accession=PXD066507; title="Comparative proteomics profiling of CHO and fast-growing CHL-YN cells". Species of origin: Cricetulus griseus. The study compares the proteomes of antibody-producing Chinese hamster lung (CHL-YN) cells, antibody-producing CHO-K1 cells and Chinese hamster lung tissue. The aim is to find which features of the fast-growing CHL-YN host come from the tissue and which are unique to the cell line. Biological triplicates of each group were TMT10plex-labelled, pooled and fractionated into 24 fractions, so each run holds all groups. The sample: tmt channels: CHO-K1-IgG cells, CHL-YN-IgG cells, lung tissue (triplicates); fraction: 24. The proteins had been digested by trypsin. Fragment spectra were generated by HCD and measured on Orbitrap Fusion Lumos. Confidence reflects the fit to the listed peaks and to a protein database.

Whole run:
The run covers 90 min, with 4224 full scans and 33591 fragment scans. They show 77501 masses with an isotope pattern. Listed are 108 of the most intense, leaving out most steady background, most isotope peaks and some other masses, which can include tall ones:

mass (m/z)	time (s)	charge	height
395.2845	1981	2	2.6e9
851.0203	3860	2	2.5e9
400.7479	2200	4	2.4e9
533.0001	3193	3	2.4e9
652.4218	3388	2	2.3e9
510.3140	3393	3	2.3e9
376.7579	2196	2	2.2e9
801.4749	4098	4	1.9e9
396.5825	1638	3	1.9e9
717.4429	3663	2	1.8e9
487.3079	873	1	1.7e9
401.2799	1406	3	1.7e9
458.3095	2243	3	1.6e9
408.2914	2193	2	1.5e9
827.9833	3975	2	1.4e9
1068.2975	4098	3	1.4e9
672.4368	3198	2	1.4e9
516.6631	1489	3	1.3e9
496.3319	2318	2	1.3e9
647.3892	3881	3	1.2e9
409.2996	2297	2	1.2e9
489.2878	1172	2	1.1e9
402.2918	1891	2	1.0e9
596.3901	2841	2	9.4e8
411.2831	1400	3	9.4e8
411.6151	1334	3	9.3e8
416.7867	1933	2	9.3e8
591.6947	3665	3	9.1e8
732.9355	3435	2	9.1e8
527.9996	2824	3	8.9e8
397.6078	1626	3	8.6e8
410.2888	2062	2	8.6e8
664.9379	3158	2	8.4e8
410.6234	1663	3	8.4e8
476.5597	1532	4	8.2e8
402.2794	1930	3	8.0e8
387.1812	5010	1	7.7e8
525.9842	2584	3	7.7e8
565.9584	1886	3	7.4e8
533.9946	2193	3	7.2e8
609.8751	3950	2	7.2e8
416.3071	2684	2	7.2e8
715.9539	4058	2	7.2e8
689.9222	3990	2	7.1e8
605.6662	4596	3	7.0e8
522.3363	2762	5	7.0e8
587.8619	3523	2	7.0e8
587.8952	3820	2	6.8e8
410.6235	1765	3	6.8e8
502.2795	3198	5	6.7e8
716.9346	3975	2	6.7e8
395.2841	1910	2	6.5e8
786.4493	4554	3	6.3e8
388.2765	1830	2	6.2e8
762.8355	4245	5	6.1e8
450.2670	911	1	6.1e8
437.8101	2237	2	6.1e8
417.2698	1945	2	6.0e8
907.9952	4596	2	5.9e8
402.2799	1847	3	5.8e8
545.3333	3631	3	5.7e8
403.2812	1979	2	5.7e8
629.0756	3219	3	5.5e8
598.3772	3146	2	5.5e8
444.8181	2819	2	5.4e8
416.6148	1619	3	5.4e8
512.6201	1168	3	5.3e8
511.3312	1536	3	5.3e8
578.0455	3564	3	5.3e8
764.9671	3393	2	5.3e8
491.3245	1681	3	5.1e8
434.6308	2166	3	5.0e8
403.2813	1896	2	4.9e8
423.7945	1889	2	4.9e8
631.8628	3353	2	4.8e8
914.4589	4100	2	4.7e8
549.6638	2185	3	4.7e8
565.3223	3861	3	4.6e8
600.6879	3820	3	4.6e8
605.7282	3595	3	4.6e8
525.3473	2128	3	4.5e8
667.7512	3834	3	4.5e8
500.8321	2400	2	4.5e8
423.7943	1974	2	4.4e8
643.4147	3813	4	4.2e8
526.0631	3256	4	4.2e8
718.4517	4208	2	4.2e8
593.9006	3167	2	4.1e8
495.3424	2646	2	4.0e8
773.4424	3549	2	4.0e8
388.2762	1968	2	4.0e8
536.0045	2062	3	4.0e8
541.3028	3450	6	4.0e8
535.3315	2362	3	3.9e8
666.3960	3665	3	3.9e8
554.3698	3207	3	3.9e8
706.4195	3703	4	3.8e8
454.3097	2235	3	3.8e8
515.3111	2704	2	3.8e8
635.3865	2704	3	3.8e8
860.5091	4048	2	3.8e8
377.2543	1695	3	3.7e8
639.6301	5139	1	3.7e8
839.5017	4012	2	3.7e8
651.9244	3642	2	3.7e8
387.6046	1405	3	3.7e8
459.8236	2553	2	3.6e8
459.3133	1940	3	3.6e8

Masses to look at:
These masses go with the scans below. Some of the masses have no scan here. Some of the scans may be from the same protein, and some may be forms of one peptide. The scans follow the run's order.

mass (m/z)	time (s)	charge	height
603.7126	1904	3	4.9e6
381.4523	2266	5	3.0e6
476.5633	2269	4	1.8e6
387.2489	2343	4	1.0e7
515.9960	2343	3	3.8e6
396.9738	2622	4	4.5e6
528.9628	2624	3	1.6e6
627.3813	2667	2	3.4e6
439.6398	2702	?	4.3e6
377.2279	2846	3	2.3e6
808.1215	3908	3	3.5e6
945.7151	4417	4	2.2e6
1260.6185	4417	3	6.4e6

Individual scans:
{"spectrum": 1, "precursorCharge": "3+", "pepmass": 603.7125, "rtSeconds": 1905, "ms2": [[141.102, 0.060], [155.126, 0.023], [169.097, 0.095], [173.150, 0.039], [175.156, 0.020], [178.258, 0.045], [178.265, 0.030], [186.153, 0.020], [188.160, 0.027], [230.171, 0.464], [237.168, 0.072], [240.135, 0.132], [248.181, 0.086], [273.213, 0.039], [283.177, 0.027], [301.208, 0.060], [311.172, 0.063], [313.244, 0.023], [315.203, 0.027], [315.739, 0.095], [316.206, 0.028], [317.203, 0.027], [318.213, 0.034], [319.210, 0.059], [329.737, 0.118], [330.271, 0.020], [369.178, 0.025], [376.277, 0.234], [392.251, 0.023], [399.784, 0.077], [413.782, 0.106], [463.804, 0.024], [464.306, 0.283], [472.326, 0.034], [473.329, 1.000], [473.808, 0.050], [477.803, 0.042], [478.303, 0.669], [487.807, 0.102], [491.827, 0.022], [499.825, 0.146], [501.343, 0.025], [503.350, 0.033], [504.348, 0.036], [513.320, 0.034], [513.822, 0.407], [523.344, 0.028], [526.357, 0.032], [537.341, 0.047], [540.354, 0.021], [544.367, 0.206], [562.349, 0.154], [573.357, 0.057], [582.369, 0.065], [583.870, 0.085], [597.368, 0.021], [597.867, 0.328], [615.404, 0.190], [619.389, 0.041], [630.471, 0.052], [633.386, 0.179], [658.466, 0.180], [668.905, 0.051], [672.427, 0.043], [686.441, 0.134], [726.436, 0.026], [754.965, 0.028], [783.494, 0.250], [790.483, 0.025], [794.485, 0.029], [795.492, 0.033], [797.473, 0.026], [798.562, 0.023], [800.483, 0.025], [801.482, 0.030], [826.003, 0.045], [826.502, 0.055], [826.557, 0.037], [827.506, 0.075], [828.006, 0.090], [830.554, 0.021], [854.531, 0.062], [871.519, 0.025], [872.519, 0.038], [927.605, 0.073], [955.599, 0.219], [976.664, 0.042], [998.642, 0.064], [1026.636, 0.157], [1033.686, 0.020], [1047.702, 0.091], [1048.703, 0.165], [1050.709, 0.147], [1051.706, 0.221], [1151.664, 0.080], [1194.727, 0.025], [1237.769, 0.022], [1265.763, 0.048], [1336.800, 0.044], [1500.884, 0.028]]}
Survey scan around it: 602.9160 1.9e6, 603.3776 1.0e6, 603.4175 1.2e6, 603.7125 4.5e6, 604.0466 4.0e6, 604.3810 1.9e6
Sequences that fit:
#1 [TMT6plex]-AK[TMT6plex]PAEAPAAAPK[TMT6plex]	0.99
Assigned peaks:
141.102: int PA-CO
169.097: int PA
230.171: cleaved tag
237.168: y(2)²⁺
240.135: int APA
273.213: a(1)
301.208: b(1)
311.172: int APAA
329.737: b(2)²⁺
369.178: int PAEA
376.277: y(1)
392.251: y(6)²⁺
413.782: b(4)²⁺
473.329: y(2)
478.303: b(5)²⁺
513.822: b(6)²⁺
526.357: y(3)-H2O
544.367: y(3)
562.349: b(7)²⁺
597.867: b(8)²⁺
615.404: y(4)
630.471: a(2)
633.386: b(9)²⁺
658.466: b(2)
668.905: b(10)²⁺
686.441: y(5)
754.965: y(11)²⁺
783.494: y(6)
798.562: a(4)
826.557: b(4)
854.531: y(7)
927.605: a(5)
955.599: b(5)
998.642: a(6)
1026.636: b(6)
1151.664: y(10)
1194.727: b(8)
1237.769: a(9)
1265.763: b(9)
1336.800: b(10)

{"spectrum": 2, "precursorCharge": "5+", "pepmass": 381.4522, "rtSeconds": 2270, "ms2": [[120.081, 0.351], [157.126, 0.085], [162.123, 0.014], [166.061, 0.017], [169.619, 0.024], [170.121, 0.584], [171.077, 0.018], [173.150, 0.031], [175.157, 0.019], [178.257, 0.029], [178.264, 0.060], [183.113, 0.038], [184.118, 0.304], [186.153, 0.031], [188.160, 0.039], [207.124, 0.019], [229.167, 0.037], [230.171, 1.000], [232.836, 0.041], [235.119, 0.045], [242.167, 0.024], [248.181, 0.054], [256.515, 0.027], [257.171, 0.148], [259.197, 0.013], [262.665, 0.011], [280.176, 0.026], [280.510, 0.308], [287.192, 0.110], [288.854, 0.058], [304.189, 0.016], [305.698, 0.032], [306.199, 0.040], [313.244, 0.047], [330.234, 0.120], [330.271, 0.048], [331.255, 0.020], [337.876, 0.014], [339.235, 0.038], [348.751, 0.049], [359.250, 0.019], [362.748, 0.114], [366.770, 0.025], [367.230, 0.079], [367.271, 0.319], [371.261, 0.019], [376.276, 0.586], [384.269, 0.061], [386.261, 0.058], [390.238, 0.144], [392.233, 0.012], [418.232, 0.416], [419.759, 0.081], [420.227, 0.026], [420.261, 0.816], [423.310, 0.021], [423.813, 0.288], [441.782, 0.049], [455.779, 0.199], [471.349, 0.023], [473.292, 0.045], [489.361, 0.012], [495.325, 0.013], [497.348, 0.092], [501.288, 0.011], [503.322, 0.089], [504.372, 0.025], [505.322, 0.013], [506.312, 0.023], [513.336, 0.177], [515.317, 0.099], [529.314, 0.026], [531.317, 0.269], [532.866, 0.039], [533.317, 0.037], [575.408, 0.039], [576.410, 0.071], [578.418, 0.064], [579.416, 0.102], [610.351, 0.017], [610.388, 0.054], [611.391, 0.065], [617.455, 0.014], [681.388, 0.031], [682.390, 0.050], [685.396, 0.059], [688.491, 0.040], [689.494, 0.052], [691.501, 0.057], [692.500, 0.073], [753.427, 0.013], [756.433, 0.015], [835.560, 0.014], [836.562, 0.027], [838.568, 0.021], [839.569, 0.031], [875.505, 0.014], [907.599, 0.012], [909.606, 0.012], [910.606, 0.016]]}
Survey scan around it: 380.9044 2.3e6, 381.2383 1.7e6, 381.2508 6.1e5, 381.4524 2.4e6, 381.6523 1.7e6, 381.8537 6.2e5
Sequences that fit:
#1 [TMT6plex]-HK[TMT6plex]DAFLK[TMT6plex]K[TMT6plex]	0.99
Assigned peaks:
120.081: immonium F
184.118: b(1)²⁺
230.171: cleaved tag
242.167: b(2)³⁺
280.510: b(3)³⁺
304.189: b(4)³⁺
339.235: a(1)
359.250: y(1)-NH3
362.748: b(2)²⁺
367.230: b(1)
367.271: y(2)²⁺
376.276: y(1)
420.261: b(3)²⁺
423.813: y(3)²⁺
455.779: b(4)²⁺
497.348: y(4)²⁺
529.314: b(5)²⁺
532.866: y(5)²⁺

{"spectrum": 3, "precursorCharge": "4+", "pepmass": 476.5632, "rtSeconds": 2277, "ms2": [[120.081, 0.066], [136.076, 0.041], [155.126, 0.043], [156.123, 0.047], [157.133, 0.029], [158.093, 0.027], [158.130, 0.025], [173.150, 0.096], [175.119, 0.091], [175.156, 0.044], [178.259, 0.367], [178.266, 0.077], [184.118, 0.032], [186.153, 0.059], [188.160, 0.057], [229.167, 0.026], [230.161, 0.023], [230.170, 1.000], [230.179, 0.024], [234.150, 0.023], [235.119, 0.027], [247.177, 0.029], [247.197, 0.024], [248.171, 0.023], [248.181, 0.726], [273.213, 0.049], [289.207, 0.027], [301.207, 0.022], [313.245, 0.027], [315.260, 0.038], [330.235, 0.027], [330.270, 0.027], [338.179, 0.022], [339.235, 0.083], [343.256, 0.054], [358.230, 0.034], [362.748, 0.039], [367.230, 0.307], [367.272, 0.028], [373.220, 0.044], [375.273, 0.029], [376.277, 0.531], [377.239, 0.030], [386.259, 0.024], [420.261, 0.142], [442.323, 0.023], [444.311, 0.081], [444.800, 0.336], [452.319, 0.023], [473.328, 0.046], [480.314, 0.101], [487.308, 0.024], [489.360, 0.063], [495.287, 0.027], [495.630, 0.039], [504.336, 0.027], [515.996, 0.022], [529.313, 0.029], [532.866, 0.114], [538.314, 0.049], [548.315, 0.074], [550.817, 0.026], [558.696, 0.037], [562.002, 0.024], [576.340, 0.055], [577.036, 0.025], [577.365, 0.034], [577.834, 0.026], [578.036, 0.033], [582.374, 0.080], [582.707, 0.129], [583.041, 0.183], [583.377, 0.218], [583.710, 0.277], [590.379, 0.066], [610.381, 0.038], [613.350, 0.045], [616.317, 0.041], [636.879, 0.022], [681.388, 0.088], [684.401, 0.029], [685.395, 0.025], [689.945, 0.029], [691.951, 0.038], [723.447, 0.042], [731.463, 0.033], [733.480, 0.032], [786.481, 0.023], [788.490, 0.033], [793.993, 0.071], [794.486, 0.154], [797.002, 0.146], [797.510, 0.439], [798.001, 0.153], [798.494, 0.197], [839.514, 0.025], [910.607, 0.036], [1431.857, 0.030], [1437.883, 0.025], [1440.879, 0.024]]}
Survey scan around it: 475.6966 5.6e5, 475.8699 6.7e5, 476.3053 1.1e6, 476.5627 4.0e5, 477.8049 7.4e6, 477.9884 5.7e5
The same neutral mass as scan 2, at another charge and at about the same time. The peaks in common include that scan's b(1), b(1)²⁺, b(2)²⁺, b(3)²⁺, b(5)²⁺, y(1), y(2)²⁺ and y(5)²⁺.
Sequences that fit:
#1 [TMT6plex]-HK[TMT6plex]DAFLK[TMT6plex]K[TMT6plex]	0.98
Assigned peaks:
120.081: immonium F
184.118: b(1)²⁺
230.170: cleaved tag
339.235: a(1)
362.748: b(2)²⁺
367.230: b(1)
367.272: y(2)²⁺
376.277: y(1)
420.261: b(3)²⁺
529.313: b(5)²⁺
532.866: y(5)²⁺
590.379: y(6)²⁺
839.514: b(3)

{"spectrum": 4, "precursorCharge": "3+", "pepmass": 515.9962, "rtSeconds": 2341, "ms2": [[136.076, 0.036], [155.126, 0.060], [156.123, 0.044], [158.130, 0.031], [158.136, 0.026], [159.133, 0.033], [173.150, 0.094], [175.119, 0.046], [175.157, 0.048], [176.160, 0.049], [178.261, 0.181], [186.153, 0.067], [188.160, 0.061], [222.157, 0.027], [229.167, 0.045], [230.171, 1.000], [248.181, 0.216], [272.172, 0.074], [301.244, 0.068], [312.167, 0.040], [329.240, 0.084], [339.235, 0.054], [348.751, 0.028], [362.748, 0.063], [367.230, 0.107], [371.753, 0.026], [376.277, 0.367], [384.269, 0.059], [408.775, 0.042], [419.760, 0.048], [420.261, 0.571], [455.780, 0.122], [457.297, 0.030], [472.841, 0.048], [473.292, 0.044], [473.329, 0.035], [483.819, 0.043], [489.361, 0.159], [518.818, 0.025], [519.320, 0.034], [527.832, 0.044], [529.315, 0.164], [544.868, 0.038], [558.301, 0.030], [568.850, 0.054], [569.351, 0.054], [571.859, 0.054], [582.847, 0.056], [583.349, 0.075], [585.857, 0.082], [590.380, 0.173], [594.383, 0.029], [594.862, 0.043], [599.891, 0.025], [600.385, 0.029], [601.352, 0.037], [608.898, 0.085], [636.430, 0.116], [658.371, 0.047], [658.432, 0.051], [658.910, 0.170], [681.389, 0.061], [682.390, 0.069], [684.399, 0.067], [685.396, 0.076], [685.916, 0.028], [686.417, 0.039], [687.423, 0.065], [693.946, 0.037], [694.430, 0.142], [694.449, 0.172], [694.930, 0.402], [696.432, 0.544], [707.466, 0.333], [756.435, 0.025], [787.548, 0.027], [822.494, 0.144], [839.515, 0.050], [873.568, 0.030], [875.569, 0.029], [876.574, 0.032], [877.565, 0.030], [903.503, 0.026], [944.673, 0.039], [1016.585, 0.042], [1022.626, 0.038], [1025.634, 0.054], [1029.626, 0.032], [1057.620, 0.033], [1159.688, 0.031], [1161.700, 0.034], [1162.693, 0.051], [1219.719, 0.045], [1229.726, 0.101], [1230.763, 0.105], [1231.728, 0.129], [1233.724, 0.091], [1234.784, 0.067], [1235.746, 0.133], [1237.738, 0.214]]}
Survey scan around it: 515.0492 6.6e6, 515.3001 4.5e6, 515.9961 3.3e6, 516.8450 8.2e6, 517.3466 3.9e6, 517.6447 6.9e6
Compared with scan 3, the neutral mass is about 357.26 Da lighter. Shared peaks include that scan's b(1), b(2)²⁺, b(3), b(3)²⁺, b(5)²⁺ and y(1).
Sequences that fit:
#1 [TMT6plex]-HK[TMT6plex]DAFLK[TMT6plex]	0.99
Assigned peaks:
230.171: cleaved tag
339.235: a(1)
362.748: b(2)²⁺
367.230: b(1)
376.277: y(1)
420.261: b(3)²⁺
455.780: b(4)²⁺
489.361: y(2)
529.315: b(5)²⁺
585.857: b(6)²⁺
590.380: y(6)²⁺
636.430: y(3)
707.466: y(4)
822.494: y(5)
839.515: b(3)
1029.626: a(5)
1057.620: b(5)

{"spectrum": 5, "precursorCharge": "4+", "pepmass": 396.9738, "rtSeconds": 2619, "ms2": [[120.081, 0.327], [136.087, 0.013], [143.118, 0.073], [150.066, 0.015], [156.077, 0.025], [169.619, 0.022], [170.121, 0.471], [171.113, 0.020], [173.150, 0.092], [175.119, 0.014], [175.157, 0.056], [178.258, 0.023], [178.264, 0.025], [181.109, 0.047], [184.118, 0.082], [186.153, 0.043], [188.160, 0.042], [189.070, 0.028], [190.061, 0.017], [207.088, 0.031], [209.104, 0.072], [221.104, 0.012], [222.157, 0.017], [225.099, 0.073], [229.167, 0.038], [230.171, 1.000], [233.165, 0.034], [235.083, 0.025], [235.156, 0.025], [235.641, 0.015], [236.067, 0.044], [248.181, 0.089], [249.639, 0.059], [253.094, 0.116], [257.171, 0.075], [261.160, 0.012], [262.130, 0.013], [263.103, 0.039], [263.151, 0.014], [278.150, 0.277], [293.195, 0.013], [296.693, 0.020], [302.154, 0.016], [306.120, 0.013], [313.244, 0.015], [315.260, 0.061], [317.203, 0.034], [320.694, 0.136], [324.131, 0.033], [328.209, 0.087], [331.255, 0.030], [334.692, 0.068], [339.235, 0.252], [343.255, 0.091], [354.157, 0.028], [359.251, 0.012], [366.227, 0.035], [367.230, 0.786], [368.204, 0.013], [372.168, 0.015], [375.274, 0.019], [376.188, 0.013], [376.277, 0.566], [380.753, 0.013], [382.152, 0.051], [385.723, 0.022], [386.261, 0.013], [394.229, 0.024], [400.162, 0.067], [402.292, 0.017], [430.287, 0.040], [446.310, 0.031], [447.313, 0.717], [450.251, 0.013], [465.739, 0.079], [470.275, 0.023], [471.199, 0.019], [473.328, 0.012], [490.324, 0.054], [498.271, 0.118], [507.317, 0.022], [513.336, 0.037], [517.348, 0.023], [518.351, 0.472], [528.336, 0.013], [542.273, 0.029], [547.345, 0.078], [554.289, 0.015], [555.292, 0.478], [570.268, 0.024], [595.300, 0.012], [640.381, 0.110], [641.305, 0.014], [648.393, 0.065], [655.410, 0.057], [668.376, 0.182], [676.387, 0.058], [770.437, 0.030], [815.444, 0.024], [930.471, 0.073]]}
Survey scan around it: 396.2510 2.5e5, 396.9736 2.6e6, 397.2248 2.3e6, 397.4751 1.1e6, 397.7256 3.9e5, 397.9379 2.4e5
Sequences that fit:
#1 [TMT6plex]-HMGLFDHAAK[TMT6plex]	0.99
Assigned peaks:
120.081: immonium F
143.118: int GL-CO
171.113: int GL
181.109: int HA-CO
184.118: b(1)²⁺
189.070: int MG
209.104: int HA
225.099: int DH-CO
230.171: cleaved tag
233.165: int LF-CO
249.639: b(2)²⁺
253.094: int DH
261.160: int LF
263.103: int FD
278.150: b(3)²⁺
302.154: int MGL
324.131: int DHA
328.209: y(4)²⁺
334.692: b(4)²⁺
339.235: a(1)
359.251: y(1)-NH3
367.230: b(1)
376.188: int LFD
376.277: y(1)
385.723: y(5)²⁺
400.162: int FDH
430.287: y(2)-NH3
447.313: y(2)
450.251: y(6)-H2O²⁺
465.739: b(6)²⁺
470.275: a(2)
471.199: int FDHA
498.271: b(2)
518.351: y(3)
555.292: b(3)
640.381: a(4)
655.410: y(4)
668.376: b(4)
770.437: y(5)
815.444: b(5)
930.471: b(6)

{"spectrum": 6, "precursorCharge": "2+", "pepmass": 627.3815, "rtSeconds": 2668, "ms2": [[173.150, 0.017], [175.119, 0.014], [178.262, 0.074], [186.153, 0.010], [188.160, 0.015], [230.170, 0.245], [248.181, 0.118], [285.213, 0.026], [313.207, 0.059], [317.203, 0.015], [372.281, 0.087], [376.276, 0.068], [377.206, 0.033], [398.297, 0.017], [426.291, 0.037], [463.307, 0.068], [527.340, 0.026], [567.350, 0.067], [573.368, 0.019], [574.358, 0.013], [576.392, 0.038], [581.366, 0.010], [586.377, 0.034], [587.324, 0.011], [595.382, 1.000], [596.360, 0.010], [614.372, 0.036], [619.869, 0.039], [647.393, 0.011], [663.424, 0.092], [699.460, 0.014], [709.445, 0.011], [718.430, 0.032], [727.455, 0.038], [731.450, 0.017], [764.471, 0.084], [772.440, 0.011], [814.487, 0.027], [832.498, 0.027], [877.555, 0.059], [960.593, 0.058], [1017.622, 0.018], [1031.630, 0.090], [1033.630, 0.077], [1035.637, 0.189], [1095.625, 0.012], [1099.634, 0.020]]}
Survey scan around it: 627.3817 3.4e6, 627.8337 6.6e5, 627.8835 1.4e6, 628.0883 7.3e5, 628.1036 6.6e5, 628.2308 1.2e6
Sequences that fit:
#1 [TMT6plex]-M[Oxidation]ITSLSK[TMT6plex]	0.90
Assigned peaks:
230.170: cleaved tag
376.276: y(1)
377.206: b(1)
426.291: b(2)-CH4SO
463.307: y(2)
527.340: b(3)-CH4SO
576.392: y(3)
595.382: prec-CH4SO²⁺
614.372: b(4)-CH4SO
663.424: y(4)
727.455: b(5)-CH4SO
764.471: y(5)
814.487: b(6)-CH4SO
877.555: y(6)

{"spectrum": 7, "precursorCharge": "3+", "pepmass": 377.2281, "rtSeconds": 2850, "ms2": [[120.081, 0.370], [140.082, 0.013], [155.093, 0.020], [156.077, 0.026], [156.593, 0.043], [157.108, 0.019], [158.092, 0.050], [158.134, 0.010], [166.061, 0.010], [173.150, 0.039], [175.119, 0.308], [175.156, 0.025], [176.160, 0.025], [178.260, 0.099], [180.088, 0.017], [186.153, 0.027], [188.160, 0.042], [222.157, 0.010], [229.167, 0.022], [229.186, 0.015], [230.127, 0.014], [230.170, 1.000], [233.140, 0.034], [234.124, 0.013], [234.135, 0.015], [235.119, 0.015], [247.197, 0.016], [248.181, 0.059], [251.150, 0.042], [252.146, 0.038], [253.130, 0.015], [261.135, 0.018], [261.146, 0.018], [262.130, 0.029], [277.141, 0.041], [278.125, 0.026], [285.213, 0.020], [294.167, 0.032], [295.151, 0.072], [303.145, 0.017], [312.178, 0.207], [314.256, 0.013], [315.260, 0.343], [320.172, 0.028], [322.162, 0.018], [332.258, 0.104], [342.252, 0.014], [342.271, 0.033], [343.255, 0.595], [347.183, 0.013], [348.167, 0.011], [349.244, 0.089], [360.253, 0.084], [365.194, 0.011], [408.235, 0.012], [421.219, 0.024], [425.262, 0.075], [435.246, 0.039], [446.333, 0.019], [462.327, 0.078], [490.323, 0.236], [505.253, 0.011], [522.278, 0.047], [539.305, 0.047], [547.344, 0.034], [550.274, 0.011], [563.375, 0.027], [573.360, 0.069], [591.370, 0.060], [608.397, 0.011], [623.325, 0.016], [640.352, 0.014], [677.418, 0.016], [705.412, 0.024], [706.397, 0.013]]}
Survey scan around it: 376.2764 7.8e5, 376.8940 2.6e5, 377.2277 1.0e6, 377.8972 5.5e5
Sequences that fit:
#1 [TMT6plex]-IFTNLHR	0.99
Assigned peaks:
120.081: immonium F
156.593: y(2)²⁺
157.108: y(1)-H2O
158.092: y(1)-NH3
175.119: y(1)
230.170: cleaved tag
251.150: int LH
294.167: y(2)-H2O
295.151: y(2)-NH3
312.178: y(2)
315.260: a(1)
343.255: b(1)
365.194: int NLH
408.235: y(3)-NH3
425.262: y(3)
462.327: a(2)
490.323: b(2)
522.278: y(4)-NH3
539.305: y(4)
563.375: a(3)
573.360: b(3)-H2O
591.370: b(3)
623.325: y(5)-NH3
640.352: y(5)
677.418: a(4)
705.412: b(4)

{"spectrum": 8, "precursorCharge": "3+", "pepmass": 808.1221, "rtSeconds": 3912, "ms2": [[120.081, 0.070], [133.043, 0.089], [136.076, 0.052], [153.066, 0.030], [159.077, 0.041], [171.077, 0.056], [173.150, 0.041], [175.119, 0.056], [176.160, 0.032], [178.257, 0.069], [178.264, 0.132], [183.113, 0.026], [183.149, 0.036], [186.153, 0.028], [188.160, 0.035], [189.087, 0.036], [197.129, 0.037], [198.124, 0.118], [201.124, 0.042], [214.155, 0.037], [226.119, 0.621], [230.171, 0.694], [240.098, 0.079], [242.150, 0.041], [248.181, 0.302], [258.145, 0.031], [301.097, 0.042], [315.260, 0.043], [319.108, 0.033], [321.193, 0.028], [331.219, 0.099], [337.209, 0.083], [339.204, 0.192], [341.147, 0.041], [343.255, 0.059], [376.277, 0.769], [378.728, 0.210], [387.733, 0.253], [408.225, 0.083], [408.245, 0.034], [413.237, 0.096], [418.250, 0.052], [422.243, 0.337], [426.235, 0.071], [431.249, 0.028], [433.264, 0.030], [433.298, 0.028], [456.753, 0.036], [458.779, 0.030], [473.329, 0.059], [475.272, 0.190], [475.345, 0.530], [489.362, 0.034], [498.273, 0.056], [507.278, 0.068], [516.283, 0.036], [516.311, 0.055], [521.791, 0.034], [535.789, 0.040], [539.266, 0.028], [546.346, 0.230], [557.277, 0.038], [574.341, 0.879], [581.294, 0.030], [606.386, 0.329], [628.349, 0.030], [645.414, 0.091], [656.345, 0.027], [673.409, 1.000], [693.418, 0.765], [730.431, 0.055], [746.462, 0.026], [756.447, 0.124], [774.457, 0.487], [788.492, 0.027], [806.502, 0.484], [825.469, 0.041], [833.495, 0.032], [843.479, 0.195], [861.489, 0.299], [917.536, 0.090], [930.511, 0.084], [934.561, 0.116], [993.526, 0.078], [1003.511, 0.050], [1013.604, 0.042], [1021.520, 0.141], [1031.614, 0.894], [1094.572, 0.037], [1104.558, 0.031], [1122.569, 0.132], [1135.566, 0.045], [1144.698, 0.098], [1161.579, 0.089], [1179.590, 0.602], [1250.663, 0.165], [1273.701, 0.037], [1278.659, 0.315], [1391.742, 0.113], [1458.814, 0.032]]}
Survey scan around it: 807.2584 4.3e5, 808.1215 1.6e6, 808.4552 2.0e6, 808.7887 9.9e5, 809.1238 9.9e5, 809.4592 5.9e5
Sequences that fit:
#1 [TMT6plex]-TSGVVTSC[Carbamidomethyl]TGVLPQLSMVK[TMT6plex]	0.99
Assigned peaks:
133.043: immonium C(cam)
159.077: int TG
171.077: int TS-H2O
183.113: int VT-H2O
189.087: int TS
198.124: int PQ-CO
201.124: int VT
214.155: int QL-CO
226.119: int PQ
230.171: cleaved tag
242.150: int QL
258.145: int TGV
301.097: int C[Carbamidomethyl]TG-H2O
319.108: int C[Carbamidomethyl]TG
331.219: b(1)
339.204: int LPQ
376.277: y(1)
418.250: b(2)
426.235: int PQLS
458.779: y(6)-H2O²⁺
475.272: b(3)
475.345: y(2)
516.311: y(7)²⁺
546.346: a(4)
557.277: int PQLSM
574.341: b(4)
606.386: y(3)
645.414: a(5)
656.345: int PQLSMV
673.409: b(5)
693.418: y(4)
746.462: a(6)
756.447: b(6)-H2O
774.457: b(6)
788.492: y(5)-H2O
806.502: y(5)
833.495: a(7)
843.479: b(7)-H2O
861.489: b(7)
917.536: y(6)-NH3
934.561: y(6)
993.526: a(8)
1003.511: b(8)-H2O
1013.604: y(7)-H2O
1021.520: b(8)
1031.614: y(7)
1094.572: a(9)
1104.558: b(9)-H2O
1122.569: b(9)
1144.698: y(8)
1161.579: b(10)-H2O
1179.590: b(10)
1250.663: a(11)
1278.659: b(11)
1391.742: b(12)

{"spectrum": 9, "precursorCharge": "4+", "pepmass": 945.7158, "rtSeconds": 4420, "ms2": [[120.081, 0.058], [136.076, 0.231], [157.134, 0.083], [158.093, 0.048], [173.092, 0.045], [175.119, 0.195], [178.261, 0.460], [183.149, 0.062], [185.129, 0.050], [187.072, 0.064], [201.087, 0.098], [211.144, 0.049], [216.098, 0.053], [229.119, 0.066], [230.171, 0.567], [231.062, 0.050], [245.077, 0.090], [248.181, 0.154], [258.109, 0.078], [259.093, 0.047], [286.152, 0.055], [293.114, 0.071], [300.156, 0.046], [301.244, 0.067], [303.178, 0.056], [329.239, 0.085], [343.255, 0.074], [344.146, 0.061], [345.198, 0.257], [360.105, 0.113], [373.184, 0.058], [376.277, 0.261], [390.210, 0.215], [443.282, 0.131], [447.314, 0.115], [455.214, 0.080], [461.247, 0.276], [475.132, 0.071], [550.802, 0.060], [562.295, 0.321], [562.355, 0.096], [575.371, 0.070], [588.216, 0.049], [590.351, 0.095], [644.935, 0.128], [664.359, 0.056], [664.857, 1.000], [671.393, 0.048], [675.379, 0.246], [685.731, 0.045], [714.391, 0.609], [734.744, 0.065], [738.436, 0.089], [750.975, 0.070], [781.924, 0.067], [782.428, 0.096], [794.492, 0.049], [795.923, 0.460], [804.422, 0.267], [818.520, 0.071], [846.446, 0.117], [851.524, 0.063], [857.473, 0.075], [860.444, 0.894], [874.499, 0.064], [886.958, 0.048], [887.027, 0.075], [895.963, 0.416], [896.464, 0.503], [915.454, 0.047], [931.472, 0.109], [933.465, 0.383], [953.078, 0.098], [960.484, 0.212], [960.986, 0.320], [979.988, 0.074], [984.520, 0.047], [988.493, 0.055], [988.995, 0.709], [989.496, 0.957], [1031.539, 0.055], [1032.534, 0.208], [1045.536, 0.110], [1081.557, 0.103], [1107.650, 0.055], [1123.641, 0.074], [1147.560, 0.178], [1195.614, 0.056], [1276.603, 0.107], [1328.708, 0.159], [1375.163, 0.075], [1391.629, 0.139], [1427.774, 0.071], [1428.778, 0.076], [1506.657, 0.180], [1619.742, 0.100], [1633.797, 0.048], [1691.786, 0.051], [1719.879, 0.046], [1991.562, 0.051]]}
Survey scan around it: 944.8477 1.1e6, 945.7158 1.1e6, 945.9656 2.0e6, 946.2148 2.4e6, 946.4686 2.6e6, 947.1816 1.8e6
Sequences that fit:
#1 [TMT6plex]-DYRPIPELDVYEAEGLALDDEDVEELTASQR	0.99
Assigned peaks:
136.076: immonium Y
157.134: int LA-CO
158.093: y(1)-NH3
173.092: int TA
175.119: y(1)
183.149: int PI-CO
185.129: int LA
187.072: int EG
201.087: int EA
211.144: int PI
216.098: int SQ
229.119: int LD
230.171: cleaved tag
231.062: int DD
245.077: int DE
258.109: int AEG
259.093: int EE
286.152: y(2)-NH3
293.114: int YE
300.156: int EGL
303.178: y(2)
344.146: int LDD
345.198: b(1)
360.105: int DDE
373.184: y(3)-NH3
390.210: y(3)
455.214: int PELD
461.247: y(4)
475.132: int DDED
550.802: b(7)²⁺
562.295: y(5)
664.359: b(3)
664.857: b(9)²⁺
675.379: y(6)
714.391: b(10)²⁺
795.923: b(11)²⁺
804.422: y(7)
857.473: b(5)-NH3
860.444: b(12)²⁺
874.499: b(5)
886.958: b(13)-H2O²⁺
895.963: b(13)²⁺
896.464: b(13)²⁺+i
915.454: y(8)-H2O
933.465: y(8)
960.484: b(14)²⁺
960.986: b(14)²⁺+i
979.988: b(15)-H2O²⁺
988.995: b(15)²⁺
989.496: b(15)²⁺+i
1032.534: y(9)
1045.536: b(16)²⁺
1147.560: y(10)
1276.603: y(11)
1328.708: b(9)
1391.629: y(12)
1427.774: b(10)
1428.778: b(10)+i
1506.657: y(13)
1619.742: y(14)
1719.879: b(12)

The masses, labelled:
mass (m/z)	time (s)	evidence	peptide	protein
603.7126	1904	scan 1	[TMT6plex]-AK[TMT6plex]PAEAPAAAPK[TMT6plex]	Dlst
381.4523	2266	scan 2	[TMT6plex]-HK[TMT6plex]DAFLK[TMT6plex]K[TMT6plex]	Dlst
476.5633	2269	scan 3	[TMT6plex]-HK[TMT6plex]DAFLK[TMT6plex]K[TMT6plex]	Dlst
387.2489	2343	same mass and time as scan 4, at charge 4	[TMT6plex]-HK[TMT6plex]DAFLK[TMT6plex]	Dlst
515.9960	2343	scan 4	[TMT6plex]-HK[TMT6plex]DAFLK[TMT6plex]	Dlst
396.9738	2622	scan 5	[TMT6plex]-HMGLFDHAAK[TMT6plex]	Idh3a
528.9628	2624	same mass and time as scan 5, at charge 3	[TMT6plex]-HMGLFDHAAK[TMT6plex]	Idh3a
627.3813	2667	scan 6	[TMT6plex]-M[Oxidation]ITSLSK[TMT6plex]	Mcm2
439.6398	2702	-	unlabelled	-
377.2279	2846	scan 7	[TMT6plex]-IFTNLHR	Pitpnb
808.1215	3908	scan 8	[TMT6plex]-TSGVVTSC[Carbamidomethyl]TGVLPQLSMVK[TMT6plex]	Mcm2
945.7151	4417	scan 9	[TMT6plex]-DYRPIPELDVYEAEGLALDDEDVEELTASQR	Mcm2
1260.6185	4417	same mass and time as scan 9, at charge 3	[TMT6plex]-DYRPIPELDVYEAEGLALDDEDVEELTASQR	Mcm2

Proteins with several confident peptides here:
- Scans 1, 2, 3 and 4: 3 peptides of Dihydrolipoyllysine-residue succinyltransferase component of 2-oxoglutarate dehydrogenase complex, mitochondrial (Dlst, A0A8C2MLZ6). These scans cover residues 154-165 and 267-274 of its 454 residues.
- Scans 6, 8 and 9: 3 peptides of DNA replication licensing factor MCM2 (Mcm2, G3H7V9). These scans cover residues 81-111, 309-327 and 464-470 of its 905 residues.